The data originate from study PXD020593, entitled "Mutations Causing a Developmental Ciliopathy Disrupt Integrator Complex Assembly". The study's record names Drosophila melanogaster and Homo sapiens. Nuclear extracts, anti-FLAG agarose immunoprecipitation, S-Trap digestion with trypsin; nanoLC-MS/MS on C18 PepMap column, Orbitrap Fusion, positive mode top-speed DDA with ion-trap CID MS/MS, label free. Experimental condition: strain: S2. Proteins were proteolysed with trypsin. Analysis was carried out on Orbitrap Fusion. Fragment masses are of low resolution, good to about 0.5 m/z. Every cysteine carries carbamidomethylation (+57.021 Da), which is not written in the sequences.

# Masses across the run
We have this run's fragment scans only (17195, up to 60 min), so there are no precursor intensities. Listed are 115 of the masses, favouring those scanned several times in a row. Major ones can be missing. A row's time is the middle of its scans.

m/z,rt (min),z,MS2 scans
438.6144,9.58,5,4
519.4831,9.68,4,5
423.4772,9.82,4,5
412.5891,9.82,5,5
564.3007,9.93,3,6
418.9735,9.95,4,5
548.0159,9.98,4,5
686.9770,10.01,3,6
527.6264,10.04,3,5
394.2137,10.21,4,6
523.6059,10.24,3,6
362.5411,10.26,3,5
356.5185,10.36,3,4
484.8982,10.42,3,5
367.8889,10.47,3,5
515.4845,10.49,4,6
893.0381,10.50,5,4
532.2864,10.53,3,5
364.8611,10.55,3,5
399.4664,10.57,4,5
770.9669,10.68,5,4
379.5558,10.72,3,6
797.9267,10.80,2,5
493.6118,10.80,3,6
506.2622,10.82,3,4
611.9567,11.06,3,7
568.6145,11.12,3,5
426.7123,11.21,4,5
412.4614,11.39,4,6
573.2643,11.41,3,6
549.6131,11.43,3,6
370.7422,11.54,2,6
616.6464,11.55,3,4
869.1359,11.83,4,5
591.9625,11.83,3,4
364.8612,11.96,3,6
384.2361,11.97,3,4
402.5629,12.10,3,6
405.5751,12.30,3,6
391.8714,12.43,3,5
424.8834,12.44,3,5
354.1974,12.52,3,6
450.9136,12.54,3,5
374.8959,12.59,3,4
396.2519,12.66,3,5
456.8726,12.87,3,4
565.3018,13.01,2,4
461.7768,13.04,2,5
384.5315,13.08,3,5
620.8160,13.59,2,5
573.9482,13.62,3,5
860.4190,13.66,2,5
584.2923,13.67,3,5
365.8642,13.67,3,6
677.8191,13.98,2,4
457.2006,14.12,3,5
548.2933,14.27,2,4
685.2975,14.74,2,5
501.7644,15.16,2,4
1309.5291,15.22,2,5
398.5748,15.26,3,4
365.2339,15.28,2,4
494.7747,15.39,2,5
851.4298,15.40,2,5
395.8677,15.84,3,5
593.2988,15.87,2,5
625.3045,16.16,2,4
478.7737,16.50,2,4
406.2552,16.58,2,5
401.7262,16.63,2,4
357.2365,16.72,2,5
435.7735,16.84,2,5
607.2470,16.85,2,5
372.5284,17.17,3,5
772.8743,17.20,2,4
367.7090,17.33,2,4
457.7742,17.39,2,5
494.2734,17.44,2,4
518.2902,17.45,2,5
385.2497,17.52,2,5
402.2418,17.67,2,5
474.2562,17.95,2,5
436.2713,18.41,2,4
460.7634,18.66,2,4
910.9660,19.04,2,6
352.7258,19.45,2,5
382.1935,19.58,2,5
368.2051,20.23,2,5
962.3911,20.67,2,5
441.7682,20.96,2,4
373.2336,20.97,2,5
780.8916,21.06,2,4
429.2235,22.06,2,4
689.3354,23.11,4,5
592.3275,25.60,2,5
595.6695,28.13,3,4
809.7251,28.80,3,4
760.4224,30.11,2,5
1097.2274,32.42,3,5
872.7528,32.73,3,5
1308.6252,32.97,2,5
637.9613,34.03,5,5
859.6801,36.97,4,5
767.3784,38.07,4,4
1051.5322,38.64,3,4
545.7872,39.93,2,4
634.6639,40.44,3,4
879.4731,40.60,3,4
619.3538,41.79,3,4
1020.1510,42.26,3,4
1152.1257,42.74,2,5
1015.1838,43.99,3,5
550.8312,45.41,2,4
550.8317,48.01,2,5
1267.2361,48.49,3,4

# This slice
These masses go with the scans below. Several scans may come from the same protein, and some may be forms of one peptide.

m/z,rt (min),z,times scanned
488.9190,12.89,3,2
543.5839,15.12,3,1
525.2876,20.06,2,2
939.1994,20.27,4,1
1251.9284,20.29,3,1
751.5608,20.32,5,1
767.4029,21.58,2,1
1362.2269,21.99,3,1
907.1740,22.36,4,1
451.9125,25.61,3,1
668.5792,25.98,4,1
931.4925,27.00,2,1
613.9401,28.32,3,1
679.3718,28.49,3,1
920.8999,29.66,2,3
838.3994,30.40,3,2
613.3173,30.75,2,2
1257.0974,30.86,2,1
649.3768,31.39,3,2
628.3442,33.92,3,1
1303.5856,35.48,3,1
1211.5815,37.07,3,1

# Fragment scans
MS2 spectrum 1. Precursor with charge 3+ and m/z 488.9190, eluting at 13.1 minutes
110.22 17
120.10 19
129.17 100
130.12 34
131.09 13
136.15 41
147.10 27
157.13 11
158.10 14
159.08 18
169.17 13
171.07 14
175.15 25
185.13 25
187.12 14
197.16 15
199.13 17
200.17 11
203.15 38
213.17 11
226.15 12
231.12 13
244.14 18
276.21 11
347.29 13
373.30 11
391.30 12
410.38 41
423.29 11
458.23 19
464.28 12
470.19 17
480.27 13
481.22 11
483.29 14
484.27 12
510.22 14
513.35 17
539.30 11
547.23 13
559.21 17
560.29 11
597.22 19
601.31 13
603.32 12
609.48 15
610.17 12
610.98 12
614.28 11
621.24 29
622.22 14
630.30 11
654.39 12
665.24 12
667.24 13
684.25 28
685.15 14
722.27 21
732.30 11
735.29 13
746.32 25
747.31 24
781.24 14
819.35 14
Candidates:
- KQLQADPSSYATR [confident, 99%]
Identified fragments:
  175.15 y1
  276.21 y2
  347.29 y3
  510.22 y4
  597.22 y5
  129.17 b2^2+
  480.27 b4-H2O
  391.30 y7^2+ or b7^2+
  684.25 y6 or b6
  781.24 y7 or b7
  136.15 immonium Y

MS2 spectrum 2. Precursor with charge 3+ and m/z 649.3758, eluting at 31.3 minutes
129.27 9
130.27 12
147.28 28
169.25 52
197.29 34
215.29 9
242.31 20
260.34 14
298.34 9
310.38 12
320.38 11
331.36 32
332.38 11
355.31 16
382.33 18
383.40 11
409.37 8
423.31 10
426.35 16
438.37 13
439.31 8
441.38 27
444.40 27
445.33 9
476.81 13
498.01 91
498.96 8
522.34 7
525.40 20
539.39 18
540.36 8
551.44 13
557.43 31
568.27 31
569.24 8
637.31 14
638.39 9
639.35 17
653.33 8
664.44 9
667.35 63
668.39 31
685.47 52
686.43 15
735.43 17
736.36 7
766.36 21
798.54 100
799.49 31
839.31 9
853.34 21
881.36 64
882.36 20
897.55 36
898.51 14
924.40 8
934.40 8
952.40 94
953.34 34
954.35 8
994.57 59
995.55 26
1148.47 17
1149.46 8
Candidates:
- IMHGEVVDAPVLQILAIK [confident, 99%]
Identified fragments:
  147.28 y1
  260.34 y2
  331.36 y3
  444.40 y4
  557.43 y5
  685.47 y6
  798.54 y7
  897.55 y8
  994.57 y9
  498.01 y9^2+
  382.33 b3
  568.27 b5
  667.35 b6
  766.36 b7
  881.36 b8
  441.38 b8^2+
  952.40 b9
  476.81 b9^2+
  525.40 b10^2+
  1148.47 b11
  426.35 y4-H2O
  539.39 y5-H2O
  934.40 b9-H2O
  639.35 a6
  445.33 y4 iso1
  569.24 b5 iso1
  668.39 b6 iso1
  686.43 y6 iso1
  799.49 y7 iso1
  882.36 b8 iso1
  898.51 y8 iso1
  953.34 b9 iso1
  995.55 y9 iso1
  1149.46 b11 iso1

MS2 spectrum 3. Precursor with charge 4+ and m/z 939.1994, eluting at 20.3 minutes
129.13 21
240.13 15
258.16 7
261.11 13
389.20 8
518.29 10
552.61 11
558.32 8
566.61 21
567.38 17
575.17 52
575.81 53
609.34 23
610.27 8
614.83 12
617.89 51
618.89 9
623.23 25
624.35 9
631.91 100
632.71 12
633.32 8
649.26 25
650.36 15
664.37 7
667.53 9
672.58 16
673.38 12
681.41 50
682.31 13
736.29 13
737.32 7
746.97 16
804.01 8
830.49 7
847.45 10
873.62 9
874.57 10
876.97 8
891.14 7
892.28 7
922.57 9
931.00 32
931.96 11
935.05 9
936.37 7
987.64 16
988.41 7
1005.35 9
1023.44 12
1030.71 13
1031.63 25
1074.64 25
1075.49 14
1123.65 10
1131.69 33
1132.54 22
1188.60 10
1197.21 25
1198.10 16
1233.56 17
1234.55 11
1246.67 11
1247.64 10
Candidates:
- KEPSHNNNNNIVMNSSINSGMTHPISSLSPYQNK [confident, 99%]
Identified fragments:
  261.11 y2
  389.20 y3
  649.26 y5
  736.29 y6
  936.37 y8
  1023.44 y9
  1233.56 y11
  830.49 y15^2+
  931.00 y17^2+
  987.64 y18^2+
  1074.64 y20^2+
  1131.69 y21^2+
  1197.21 y22^2+
  1246.67 y23^2+
  258.16 b2
  518.29 b9^2+
  575.17 b10^2+
  631.91 b11^2+
  681.41 b12^2+
  746.97 b13^2+
  804.01 b14^2+
  847.45 b15^2+
  891.14 b16^2+
  873.62 b24^3+
  129.13 y1-H2O
  240.13 b2-H2O
  935.05 prec-H2O^4+
  737.32 y6 iso1
  1234.55 y11 iso1

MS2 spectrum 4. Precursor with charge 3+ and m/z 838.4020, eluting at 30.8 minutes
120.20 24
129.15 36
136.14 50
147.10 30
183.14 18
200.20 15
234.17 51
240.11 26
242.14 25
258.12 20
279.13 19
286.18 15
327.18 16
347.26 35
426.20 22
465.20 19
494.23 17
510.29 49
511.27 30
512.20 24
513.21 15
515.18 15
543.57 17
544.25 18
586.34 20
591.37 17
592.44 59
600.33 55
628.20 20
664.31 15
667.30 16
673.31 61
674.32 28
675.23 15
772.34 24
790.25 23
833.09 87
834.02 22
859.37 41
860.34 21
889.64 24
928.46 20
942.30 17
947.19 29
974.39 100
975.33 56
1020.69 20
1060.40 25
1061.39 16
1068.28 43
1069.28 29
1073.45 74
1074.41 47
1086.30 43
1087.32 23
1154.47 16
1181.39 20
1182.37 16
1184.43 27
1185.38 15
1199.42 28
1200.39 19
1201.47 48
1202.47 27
Candidates:
- EQCDKFYDLIQVDSVYYISK [confident, 99%]
Identified fragments:
  147.10 y1
  234.17 y2
  347.26 y3
  510.29 y4
  673.31 y5
  772.34 y6
  859.37 y7
  974.39 y8
  1073.45 y9
  1201.47 y10
  258.12 b2
  1086.30 b8
  543.57 b8^2+
  1199.42 b9
  600.33 b9^2+
  240.11 b2-H2O
  515.18 b4-H2O
  790.25 b6-H2O
  1181.39 b9-H2O
  1184.43 b19^2+ or y10-NH3
  136.14 immonium Y
  674.32 y5 iso1
  860.34 y7 iso1
  975.33 y8 iso1
  1074.41 y9 iso1
  1087.32 b8 iso1
  1200.39 b9 iso1
  1202.47 y10 iso1

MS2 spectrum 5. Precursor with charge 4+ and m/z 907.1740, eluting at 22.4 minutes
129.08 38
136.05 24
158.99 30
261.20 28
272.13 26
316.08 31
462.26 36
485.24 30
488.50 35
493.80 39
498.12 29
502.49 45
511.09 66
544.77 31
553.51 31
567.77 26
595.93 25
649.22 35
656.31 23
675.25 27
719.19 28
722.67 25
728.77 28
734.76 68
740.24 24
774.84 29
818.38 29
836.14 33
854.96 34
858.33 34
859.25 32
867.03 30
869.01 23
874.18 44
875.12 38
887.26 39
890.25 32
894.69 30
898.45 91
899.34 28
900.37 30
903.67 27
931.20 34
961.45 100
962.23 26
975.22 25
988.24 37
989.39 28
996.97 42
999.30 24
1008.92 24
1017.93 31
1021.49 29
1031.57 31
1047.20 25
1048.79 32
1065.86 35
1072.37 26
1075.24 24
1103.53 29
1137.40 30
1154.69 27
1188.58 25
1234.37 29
Against scan 3, this peptide measures about 128.10 Da lighter. The peaks in common include scan 3's y2, y5 and y17^2+. Moved by the same mass, divided by the ion's charge: scan 3's b11^2+ to 567.77 (b10^2+ here), b14^2+ to 740.24 (b13^2+ here).
Candidates:
- EPSHNNNNNIVMNSSINSGMTHPISSLSPYQNK [fairly confident, 90%]
Identified fragments:
  261.20 y2
  649.22 y5
  874.18 y16^2+
  931.20 y17^2+
  1021.49 b9
  567.77 b10^2+
  740.24 b13^2+
  129.08 y1-H2O
  975.22 b18-H2O^2+
  136.05 immonium Y

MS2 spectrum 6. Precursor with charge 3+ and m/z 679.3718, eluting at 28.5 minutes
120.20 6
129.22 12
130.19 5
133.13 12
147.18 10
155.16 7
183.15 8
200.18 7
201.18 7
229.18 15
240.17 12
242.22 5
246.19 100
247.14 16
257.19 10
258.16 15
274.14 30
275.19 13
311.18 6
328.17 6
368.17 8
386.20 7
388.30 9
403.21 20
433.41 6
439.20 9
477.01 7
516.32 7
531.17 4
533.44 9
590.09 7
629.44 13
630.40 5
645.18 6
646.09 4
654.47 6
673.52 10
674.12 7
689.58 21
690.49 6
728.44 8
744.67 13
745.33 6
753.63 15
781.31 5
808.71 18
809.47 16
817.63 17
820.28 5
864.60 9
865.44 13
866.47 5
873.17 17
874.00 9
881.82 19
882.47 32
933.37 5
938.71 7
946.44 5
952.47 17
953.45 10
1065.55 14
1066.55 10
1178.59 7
Candidates:
- CLEQQAQILSHVLQLQK [confident, 99%]
Identified fragments:
  147.18 y1
  275.19 y2
  388.30 y3
  516.32 y4
  629.44 y5
  728.44 y6
  865.44 y7
  433.41 y7^2+
  952.47 y8
  477.01 y8^2+
  1065.55 y9
  533.44 y9^2+
  590.09 y10^2+
  689.58 y12^2+
  753.63 y13^2+
  817.63 y14^2+
  882.47 y15^2+
  938.71 y16^2+
  274.14 b2
  403.21 b3
  531.17 b4
  257.19 y2-H2O
  258.16 y2-NH3
  744.67 y13-H2O^2+
  808.71 y14-H2O^2+
  133.13 a1
  246.19 a2
  873.17 y15-H2O^2+ or b15-NH3^2+
  673.52 prec-H2O^3+
  630.40 y5 iso1
  866.47 y7 iso1
  953.45 y8 iso1

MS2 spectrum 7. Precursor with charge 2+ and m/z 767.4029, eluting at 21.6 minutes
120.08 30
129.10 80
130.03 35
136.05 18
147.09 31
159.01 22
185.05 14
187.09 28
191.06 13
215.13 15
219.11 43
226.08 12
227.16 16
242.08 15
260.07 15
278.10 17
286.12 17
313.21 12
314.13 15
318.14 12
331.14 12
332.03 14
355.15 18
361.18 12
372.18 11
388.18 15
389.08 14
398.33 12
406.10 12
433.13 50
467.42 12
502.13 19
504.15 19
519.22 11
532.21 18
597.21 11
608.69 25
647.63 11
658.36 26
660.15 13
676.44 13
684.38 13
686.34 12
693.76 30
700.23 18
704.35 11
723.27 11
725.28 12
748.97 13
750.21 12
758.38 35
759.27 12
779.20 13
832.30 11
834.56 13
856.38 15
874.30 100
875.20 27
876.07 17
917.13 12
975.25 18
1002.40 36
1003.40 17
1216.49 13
Candidates:
- FAVDVKPEEIQMK [confident, 99%]
Identified fragments:
  147.09 y1
  278.10 y2
  406.10 y3
  519.22 y4
  874.30 y7
  1002.40 y8
  1216.49 y10
  658.36 y11^2+
  693.76 y12^2+
  219.11 b2
  318.14 b3
  433.13 b4
  532.21 b5
  129.10 y1-H2O
  260.07 y2-H2O
  388.18 y3-H2O
  856.38 y7-H2O
  191.06 a2
  504.15 a5
  758.38 prec-H2O^2+
  875.20 y7 iso1
  1003.40 y8 iso1

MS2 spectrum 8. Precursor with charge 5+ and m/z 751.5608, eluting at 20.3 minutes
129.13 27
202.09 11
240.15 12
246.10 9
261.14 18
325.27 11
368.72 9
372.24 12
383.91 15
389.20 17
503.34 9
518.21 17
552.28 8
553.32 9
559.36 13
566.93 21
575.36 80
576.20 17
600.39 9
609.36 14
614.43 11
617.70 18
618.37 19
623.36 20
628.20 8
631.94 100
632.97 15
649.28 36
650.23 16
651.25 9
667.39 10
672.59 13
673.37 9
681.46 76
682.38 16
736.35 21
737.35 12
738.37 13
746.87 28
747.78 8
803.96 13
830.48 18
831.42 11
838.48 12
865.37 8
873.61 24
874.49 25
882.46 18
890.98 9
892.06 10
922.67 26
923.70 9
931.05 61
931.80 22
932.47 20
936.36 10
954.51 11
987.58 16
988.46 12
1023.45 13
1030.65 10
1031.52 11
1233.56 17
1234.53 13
Same neutral mass as scan 3, in a different charge state and at about the same time. The peaks in common include scan 3's y5, y6, y8, y9, y11, y15^2+, y17^2+ and y18^2+.
Candidates:
- KEPSHNNNNNIVMNSSINSGMTHPISSLSPYQNK [confident, 99%]
Identified fragments:
  261.14 y2
  389.20 y3
  552.28 y4
  649.28 y5
  325.27 y5^2+
  736.35 y6
  368.72 y6^2+
  936.36 y8
  1023.45 y9
  1233.56 y11
  830.48 y15^2+
  931.05 y17^2+
  987.58 y18^2+
  518.21 b9^2+
  575.36 b10^2+
  681.46 b12^2+
  746.87 b13^2+
  803.96 b14^2+
  890.98 b16^2+
  129.13 y1-H2O
  240.15 b2-H2O
  631.94 b11^2+ or b17^3+
  650.23 y5 iso1
  737.35 y6 iso1
  1234.53 y11 iso1

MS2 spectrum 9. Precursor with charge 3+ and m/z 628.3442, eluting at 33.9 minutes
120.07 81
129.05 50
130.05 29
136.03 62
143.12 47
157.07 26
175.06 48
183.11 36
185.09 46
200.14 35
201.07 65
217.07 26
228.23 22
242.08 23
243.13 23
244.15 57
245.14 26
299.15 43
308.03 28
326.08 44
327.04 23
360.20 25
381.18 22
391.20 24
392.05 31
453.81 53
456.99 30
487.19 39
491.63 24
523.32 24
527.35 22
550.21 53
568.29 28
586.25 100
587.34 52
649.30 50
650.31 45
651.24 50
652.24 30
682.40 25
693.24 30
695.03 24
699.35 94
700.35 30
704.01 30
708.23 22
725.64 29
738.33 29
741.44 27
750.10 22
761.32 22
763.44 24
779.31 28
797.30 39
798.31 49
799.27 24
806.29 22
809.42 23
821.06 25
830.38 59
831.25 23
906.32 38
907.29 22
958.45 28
Candidates:
- ALNLNQAAEQMLVQAIR [confident, 99%]
Identified fragments:
  175.06 y1
  487.19 y4
  244.15 y4^2+
  586.25 y5
  699.35 y6
  830.38 y7
  958.45 y8
  906.32 y16^2+
  185.09 b2
  299.15 b3
  527.35 b10^2+
  649.30 b12^2+
  798.31 b15^2+
  568.29 y5-H2O
  708.23 b7-NH3
  157.07 a2
  700.35 y6 iso1
  831.25 y7 iso1

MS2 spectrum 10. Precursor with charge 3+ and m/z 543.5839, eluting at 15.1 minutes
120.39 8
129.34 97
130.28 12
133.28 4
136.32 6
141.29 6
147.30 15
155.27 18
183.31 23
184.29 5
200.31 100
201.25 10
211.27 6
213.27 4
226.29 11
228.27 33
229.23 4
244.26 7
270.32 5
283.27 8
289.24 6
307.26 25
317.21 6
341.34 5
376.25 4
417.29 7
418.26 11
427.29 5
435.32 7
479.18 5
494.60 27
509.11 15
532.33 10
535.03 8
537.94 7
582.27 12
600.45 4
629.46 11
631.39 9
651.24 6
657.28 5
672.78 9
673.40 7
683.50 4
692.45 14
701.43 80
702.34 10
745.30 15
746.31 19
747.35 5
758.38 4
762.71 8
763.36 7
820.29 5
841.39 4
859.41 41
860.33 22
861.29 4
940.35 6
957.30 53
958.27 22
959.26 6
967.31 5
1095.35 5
Candidates:
- NLGSGDKPDYFQCK [confident, 99%]
Identified fragments:
  147.30 y1
  307.26 y2
  435.32 y3
  582.27 y4
  745.30 y5
  957.30 y7
  479.18 y7^2+
  629.46 y10^2+
  672.78 y11^2+
  701.43 y12^2+
  228.27 b2
  417.29 y3-H2O
  418.26 y3-NH3
  692.45 y12-H2O^2+
  200.31 a2
  958.27 y7 iso1

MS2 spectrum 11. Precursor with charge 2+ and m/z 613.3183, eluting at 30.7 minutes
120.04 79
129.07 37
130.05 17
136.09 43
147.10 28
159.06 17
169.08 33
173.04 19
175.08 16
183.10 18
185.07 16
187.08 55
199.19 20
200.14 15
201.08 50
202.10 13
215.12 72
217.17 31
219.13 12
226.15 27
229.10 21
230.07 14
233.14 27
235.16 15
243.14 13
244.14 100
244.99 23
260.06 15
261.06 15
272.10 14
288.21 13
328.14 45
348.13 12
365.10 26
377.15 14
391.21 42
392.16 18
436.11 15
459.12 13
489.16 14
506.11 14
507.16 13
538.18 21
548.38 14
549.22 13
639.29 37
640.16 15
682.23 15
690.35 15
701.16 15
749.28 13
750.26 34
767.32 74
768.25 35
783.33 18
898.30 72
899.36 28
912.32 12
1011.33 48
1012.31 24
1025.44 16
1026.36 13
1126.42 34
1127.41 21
Candidates:
- VDLMQTFFPK [confident, 99%]
Identified fragments:
  147.10 y1
  244.14 y2
  391.21 y3
  538.18 y4
  639.29 y5
  767.32 y6
  898.30 y7
  1011.33 y8
  1126.42 y9
  215.12 b2
  328.14 b3
  459.12 b4
  129.07 y1-H2O
  226.15 y2-H2O
  187.08 a2
  120.04 immonium F
  640.16 y5 iso1
  768.25 y6 iso1
  899.36 y7 iso1
  1012.31 y8 iso1
  1127.41 y9 iso1

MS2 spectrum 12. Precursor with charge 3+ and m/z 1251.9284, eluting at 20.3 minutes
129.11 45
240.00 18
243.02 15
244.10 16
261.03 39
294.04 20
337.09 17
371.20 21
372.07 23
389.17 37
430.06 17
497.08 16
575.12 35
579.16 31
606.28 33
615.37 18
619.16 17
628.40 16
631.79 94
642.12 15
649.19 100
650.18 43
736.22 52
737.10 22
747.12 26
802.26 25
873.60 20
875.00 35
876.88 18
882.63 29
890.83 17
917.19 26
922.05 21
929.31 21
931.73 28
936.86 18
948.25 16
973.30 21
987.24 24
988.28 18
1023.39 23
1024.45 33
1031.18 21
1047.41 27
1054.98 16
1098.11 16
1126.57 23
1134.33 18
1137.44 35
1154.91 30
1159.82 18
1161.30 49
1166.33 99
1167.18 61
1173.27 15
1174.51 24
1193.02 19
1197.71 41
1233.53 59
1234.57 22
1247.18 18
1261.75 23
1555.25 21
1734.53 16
Same neutral mass as scan 8, in a different charge state and at about the same time. Recurring here: that scan's b16^2+, y2, y3, y5, y6, y9, y11 and y18^2+.
Candidates:
- KEPSHNNNNNIVMNSSINSGMTHPISSLSPYQNK [confident, 99%]
Identified fragments:
  261.03 y2
  389.17 y3
  649.19 y5
  736.22 y6
  1023.39 y9
  1233.53 y11
  802.26 y14^2+
  987.24 y18^2+
  1031.18 y19^2+
  1166.33 y32^3+
  579.16 b5
  575.12 b10^2+
  631.79 b11^2+
  890.83 b16^2+
  1193.02 b22^2+
  243.02 y2-H2O
  244.10 y2-NH3
  372.07 y3-NH3
  922.05 y17-H2O^2+
  240.00 b2-H2O
  337.09 b3-H2O
  650.18 y5 iso1
  737.10 y6 iso1
  1234.57 y11 iso1

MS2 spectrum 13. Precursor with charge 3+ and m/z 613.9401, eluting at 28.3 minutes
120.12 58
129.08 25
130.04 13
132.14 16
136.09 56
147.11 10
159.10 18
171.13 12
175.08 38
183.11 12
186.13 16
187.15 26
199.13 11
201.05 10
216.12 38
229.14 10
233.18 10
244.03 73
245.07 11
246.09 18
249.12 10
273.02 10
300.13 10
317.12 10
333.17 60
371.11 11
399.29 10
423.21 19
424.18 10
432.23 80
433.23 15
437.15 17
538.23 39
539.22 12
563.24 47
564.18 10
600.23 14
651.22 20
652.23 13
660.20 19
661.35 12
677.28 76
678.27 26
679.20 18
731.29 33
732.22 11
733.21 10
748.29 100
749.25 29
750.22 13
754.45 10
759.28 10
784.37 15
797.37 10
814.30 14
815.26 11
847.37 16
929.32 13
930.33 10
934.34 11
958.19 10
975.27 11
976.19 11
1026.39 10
Candidates:
- GWFDNGGGDSVANMVSAR [confident, 99%]
Identified fragments:
  175.08 y1
  246.09 y2
  333.17 y3
  432.23 y4
  563.24 y5
  677.28 y6
  748.29 y7
  847.37 y8
  934.34 y9
  244.03 b2
  754.45 b15^2+
  731.29 y7-NH3
  975.27 b10-H2O
  216.12 a2
  660.20 b6-NH3 or y6-NH3
  120.12 immonium F
  159.10 immonium W
  433.23 y4 iso1
  564.18 y5 iso1
  678.27 y6 iso1
  732.22 y7-NH3 iso1
  749.25 y7 iso1

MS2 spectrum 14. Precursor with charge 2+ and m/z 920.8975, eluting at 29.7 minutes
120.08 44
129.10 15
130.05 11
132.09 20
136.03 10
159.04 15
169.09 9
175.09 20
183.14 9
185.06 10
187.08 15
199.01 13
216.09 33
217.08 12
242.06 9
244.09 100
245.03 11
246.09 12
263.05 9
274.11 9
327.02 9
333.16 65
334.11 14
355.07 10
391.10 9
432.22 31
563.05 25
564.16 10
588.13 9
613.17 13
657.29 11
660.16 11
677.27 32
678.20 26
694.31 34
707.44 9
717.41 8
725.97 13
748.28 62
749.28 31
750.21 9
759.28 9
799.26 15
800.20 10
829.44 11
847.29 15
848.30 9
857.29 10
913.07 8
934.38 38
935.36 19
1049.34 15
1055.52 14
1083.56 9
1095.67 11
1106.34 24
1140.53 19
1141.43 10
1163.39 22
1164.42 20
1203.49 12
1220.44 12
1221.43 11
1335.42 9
Compared with scan 13, this peptide measures about 0.98 Da heavier. Shared peaks include scan 13's y1, y2, y3, y4, y6, y7, y8 and y9.
Candidates:
- GWFDN[Deamidated]GGGDSVANMVSAR [fairly confident, 95%]
Identified fragments:
  175.09 y1
  246.09 y2
  333.16 y3
  432.22 y4
  677.27 y6
  748.28 y7
  847.29 y8
  934.38 y9
  1049.34 y10
  1106.34 y11
  1163.39 y12
  1220.44 y13
  1335.42 y14
  725.97 y15^2+
  799.26 y16^2+
  244.09 b2
  391.10 b3
  678.20 b6
  1203.49 y13-NH3
  660.16 b6-H2O
  216.09 a2
  120.08 immonium F
  159.04 immonium W
  749.28 y7 iso1
  848.30 y8 iso1
  935.36 y9 iso1

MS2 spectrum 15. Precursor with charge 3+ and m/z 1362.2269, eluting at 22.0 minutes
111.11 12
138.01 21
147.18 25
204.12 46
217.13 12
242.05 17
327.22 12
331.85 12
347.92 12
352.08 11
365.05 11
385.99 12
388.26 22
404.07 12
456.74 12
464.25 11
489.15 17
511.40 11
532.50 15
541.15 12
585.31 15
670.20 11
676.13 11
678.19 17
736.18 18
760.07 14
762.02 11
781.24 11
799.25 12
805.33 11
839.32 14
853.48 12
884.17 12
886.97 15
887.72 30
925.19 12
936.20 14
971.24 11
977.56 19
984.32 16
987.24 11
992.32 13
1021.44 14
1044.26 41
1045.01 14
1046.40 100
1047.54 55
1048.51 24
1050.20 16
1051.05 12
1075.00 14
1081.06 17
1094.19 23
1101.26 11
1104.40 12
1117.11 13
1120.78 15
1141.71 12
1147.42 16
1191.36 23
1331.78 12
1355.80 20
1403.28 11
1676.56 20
Candidates: no confident match

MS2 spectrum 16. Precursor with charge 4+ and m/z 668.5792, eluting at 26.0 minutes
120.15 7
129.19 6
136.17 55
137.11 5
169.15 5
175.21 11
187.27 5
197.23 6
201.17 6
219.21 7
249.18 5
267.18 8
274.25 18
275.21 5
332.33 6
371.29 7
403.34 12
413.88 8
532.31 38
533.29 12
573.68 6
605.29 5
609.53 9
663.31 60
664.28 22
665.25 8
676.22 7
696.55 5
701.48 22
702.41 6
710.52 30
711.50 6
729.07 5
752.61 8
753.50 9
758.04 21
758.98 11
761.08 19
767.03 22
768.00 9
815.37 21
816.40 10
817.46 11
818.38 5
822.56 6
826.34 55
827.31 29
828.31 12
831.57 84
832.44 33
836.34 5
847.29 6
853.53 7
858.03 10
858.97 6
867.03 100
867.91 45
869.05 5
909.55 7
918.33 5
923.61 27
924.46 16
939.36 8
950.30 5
Candidates:
- GRPFGSVNPPHADSLEALYMEEVR [confident, 99%]
Identified fragments:
  175.21 y1
  274.25 y2
  403.34 y3
  532.31 y4
  663.31 y5
  332.33 y5^2+
  826.34 y6
  413.88 y6^2+
  939.36 y7
  701.48 b7
  815.37 b8
  609.53 b12^2+
  710.52 b14^2+
  767.03 b15^2+
  831.57 b16^2+
  867.03 b17^2+
  923.61 b18^2+
  197.23 b2-NH3
  758.04 b15-H2O^2+
  858.03 b17-H2O^2+
  120.15 immonium F
  136.17 immonium Y
  533.29 y4 iso1
  702.41 b7 iso1
  816.40 b8 iso1
  827.31 y6 iso1

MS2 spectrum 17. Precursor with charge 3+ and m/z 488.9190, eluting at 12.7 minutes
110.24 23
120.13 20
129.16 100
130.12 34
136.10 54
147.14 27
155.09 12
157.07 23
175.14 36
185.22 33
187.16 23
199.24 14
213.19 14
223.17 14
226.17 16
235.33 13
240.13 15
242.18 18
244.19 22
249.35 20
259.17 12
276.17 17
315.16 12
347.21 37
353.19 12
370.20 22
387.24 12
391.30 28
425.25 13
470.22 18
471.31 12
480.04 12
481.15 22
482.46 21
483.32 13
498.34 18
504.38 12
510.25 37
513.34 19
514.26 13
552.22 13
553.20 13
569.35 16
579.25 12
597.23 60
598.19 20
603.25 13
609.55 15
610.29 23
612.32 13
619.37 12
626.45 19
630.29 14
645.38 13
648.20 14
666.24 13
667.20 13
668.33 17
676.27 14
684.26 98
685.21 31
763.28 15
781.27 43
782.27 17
The same precursor as scan 1 and at about the same time. The peaks in common include scan 1's b2^2+, y1, y2, y3, y4 and y5.
Candidates:
- KQLQADPSSYATR [confident, 99%]
Identified fragments:
  175.14 y1
  276.17 y2
  347.21 y3
  510.25 y4
  597.23 y5
  129.16 b2^2+
  370.20 b3
  498.34 b4
  569.35 b5
  157.07 y1-H2O
  579.25 y5-H2O
  353.19 b3-NH3
  552.22 b5-NH3
  391.30 y7^2+ or b7^2+
  684.26 y6 or b6
  781.27 y7 or b7
  136.10 immonium Y
  598.19 y5 iso1

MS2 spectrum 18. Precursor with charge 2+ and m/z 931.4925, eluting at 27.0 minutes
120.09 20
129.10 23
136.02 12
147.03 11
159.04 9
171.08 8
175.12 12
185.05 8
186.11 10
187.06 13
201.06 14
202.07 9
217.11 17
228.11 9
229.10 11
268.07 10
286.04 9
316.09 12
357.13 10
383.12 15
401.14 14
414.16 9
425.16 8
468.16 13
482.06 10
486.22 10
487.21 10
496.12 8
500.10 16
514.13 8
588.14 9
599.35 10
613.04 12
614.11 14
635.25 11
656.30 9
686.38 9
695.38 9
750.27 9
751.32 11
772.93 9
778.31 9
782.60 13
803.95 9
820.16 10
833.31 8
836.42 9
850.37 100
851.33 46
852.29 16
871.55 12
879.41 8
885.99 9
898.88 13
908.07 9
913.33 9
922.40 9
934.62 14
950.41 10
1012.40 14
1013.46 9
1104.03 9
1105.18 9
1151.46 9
Candidates:
- DGIDVVLSNVPPPQQQR [confident, 99%]
Identified fragments:
  175.12 y1
  656.30 y5
  850.37 y7
  286.04 b3
  401.14 b4
  500.10 b5
  599.35 b6
  913.33 b9
  1012.40 b10
  414.16 y3-NH3
  833.31 y7-NH3
  268.07 b3-H2O
  383.12 b4-H2O
  482.06 b5-H2O
  922.40 prec-H2O^2+
  851.33 y7 iso1
  1013.46 b10 iso1

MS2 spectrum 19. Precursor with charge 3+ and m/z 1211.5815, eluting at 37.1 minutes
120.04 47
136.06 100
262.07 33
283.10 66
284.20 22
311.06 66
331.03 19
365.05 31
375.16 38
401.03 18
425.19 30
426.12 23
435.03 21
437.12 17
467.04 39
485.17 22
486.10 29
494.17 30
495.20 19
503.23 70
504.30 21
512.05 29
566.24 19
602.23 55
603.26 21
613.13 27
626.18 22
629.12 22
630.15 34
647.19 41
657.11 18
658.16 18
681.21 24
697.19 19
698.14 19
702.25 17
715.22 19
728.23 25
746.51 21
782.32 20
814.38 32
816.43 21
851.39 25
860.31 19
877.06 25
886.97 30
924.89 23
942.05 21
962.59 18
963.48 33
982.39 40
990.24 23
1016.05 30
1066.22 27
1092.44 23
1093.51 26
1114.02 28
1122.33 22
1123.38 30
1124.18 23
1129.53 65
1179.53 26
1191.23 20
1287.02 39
Candidates:
- YFNSYAMLASQLNVMQHNGELEEFTIVQLDK [confident, 99%]
Identified fragments:
  262.07 y2
  375.16 y3
  503.23 y4
  602.23 y5
  715.22 y6
  816.43 y7
  963.48 y8
  1092.44 y9
  1016.05 y17^2+
  1179.53 y20^2+
  1287.02 y22^2+
  311.06 b2
  425.19 b3
  512.05 b4
  990.24 b8
  485.17 y4-H2O
  494.17 b4-H2O
  657.11 b5-H2O
  658.16 b5-NH3
  728.23 b6-H2O
  860.31 b7-NH3
  283.10 a2
  647.19 a5
  120.04 immonium F
  136.06 immonium Y
  504.30 y4 iso1
  603.26 y5 iso1

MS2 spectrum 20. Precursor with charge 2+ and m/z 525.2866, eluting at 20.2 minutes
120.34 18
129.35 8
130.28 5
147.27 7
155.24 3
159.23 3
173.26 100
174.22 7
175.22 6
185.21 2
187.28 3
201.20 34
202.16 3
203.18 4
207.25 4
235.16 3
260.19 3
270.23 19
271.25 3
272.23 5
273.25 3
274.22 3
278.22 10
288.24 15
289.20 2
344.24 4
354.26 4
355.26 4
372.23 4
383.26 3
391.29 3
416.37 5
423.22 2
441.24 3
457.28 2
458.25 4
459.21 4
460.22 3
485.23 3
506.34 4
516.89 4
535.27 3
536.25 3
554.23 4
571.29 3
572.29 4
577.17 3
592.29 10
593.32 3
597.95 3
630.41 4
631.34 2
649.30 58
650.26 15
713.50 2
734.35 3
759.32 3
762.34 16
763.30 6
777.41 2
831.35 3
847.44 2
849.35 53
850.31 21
Candidates:
- SLSLGGGSIMK [confident, 99%]
Identified fragments:
  147.27 y1
  278.22 y2
  391.29 y3
  535.27 y5
  592.29 y6
  649.30 y7
  762.34 y8
  849.35 y9
  201.20 b2
  288.24 b3
  458.25 b5
  572.29 b7
  270.23 b3-H2O
  383.26 b4-H2O
  554.23 b7-H2O
  173.26 a2
  593.32 y6 iso1
  650.26 y7 iso1
  763.30 y8 iso1
  850.31 y9 iso1

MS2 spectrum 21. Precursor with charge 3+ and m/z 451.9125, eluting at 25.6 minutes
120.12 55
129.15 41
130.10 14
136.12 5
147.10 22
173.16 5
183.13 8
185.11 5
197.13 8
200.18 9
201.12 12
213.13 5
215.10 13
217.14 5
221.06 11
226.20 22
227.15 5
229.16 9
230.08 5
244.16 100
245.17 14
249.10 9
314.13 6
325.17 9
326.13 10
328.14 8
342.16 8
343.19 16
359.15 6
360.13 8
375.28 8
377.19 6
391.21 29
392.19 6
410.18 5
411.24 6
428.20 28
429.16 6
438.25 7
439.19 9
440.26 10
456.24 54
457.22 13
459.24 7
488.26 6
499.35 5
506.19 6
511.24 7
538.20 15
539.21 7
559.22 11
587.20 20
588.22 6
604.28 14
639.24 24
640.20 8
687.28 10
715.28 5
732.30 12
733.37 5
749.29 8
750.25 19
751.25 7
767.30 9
Against scan 11, the neutral mass is about 128.09 Da heavier. Recurring here: that scan's y1, y2, y3, y4, y5 and y6. Moved by the same mass: that scan's b2 to 343.19 (b3 here), b3 to 456.24 (b4 here), b4 to 587.20 (b5 here).
Candidates:
- KVDLMQTFFPK [confident, 99%]
Identified fragments:
  147.10 y1
  244.16 y2
  391.21 y3
  538.20 y4
  639.24 y5
  767.30 y6
  506.19 y8^2+
  343.19 b3
  456.24 b4
  587.20 b5
  715.28 b6
  129.15 y1-H2O
  375.28 y6-H2O^2+
  325.17 b3-H2O
  326.13 b3-NH3
  438.25 b4-H2O
  439.19 b4-NH3
  200.18 a2
  604.28 b10^2+ or y10-H2O^2+
  120.12 immonium F
  392.19 y3 iso1
  457.22 b4 iso1
  539.21 y4 iso1
  588.22 b5 iso1
  640.20 y5 iso1

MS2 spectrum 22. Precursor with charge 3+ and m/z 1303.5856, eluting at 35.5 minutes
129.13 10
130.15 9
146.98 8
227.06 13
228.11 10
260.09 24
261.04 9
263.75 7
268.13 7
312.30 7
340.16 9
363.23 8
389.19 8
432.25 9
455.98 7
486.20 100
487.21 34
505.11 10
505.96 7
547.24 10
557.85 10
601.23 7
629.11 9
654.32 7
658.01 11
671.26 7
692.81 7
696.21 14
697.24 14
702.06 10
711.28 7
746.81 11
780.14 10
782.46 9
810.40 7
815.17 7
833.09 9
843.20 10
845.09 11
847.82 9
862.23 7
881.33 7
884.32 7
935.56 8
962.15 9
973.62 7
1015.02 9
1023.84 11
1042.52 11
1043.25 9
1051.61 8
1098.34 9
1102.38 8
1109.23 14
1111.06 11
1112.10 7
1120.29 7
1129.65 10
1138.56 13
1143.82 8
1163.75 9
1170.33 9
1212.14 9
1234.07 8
Candidates:
- QYSSLNNAYEMTFSGETVVQLCEDTDDDPIPEIK [tentative, 60%]
Identified fragments:
  146.98 y1
  260.09 y2
  389.19 y3
  486.20 y4
  696.21 y6
  629.11 y11^2+
  1170.33 b10
  487.21 y4 iso1

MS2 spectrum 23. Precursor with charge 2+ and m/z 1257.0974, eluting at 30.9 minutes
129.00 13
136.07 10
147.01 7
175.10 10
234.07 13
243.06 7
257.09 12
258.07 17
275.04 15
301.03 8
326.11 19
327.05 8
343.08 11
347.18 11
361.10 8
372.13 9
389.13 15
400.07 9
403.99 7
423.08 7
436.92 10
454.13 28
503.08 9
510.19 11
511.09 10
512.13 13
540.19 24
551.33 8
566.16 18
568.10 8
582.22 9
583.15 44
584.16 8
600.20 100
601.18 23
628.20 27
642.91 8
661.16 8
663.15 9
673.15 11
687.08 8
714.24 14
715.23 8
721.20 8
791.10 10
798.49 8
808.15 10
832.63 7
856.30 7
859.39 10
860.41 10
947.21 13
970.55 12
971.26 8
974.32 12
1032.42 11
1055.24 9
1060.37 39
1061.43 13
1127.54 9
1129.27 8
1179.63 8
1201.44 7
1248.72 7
The same neutral mass as scan 4, in a different charge state and at about the same time. Shared peaks include scan 4's y1, y2, y3, y4, y5, y7, y8 and y10.
Candidates:
- EQCDKFYDLIQVDSVYYISK [confident, 99%]
Identified fragments:
  147.01 y1
  234.07 y2
  347.18 y3
  510.19 y4
  673.15 y5
  859.39 y7
  974.32 y8
  1201.44 y10
  714.24 y12^2+
  258.07 b2
  661.16 b5
  808.15 b6
  971.26 b7
  129.00 y1-H2O
  400.07 b3-H2O
  1248.72 prec-NH3^2+
  136.07 immonium Y

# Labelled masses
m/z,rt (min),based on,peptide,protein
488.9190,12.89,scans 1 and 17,KQLQADPSSYATR,RE17389p (Q9VMM3)
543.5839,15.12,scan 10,NLGSGDKPDYFQCK,RPA1
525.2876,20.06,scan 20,SLSLGGGSIMK,RPA1
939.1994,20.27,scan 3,KEPSHNNNNNIVMNSSINSGMTHPISSLSPYQNK,RPA1
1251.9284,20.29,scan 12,KEPSHNNNNNIVMNSSINSGMTHPISSLSPYQNK,RPA1
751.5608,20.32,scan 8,KEPSHNNNNNIVMNSSINSGMTHPISSLSPYQNK,RPA1
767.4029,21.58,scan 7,FAVDVKPEEIQMK,RE17389p (Q9VMM3)
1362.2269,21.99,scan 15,unknown,-
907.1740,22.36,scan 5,EPSHNNNNNIVMNSSINSGMTHPISSLSPYQNK,RPA1
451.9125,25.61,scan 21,KVDLMQTFFPK,RE17389p (Q9VMM3)
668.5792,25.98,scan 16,GRPFGSVNPPHADSLEALYMEEVR,RE17389p (Q9VMM3)
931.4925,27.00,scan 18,DGIDVVLSNVPPPQQQR,LD18192p (B3DNL8)
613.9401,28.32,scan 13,GWFDNGGGDSVANMVSAR,RPA1
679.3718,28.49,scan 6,CLEQQAQILSHVLQLQK,RE17389p (Q9VMM3)
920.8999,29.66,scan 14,GWFDN[Deamidated]GGGDSVANMVSAR,RPA1
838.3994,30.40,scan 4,EQCDKFYDLIQVDSVYYISK,RPA1
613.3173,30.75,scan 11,VDLMQTFFPK,RE17389p (Q9VMM3)
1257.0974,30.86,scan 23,EQCDKFYDLIQVDSVYYISK,RPA1
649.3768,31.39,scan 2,IMHGEVVDAPVLQILAIK,RPA1
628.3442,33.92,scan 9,ALNLNQAAEQMLVQAIR,cdc23-RA
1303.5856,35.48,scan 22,QYSSLNNAYEMTFSGETVVQLCEDTDDDPIPEIK (uncertain),"RPA1, if the peptide is right"
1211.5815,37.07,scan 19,YFNSYAMLASQLNVMQHNGELEEFTIVQLDK,RPA1

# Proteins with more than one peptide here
- Scans 1, 6, 7, 11, 16, 17 and 21: 6 peptides of RE17389p (Dmel\CG7239, Q9VMM3). These scans cover residues 82-94, 107-119, 375-398 and 421-448 of its 459 residues.
- Scans 2, 3, 4, 5, 8, 10, 12, 13, 14, 19, 20 and 23: 8 peptides of Replication protein A 70 kDa DNA-binding subunit (RPA1, Q24492). These scans cover residues 14-31, 51-81, 145-178, 222-241, 375-385, 398-415 and 435-448 of its 603 residues. Scan 22 may belong here too.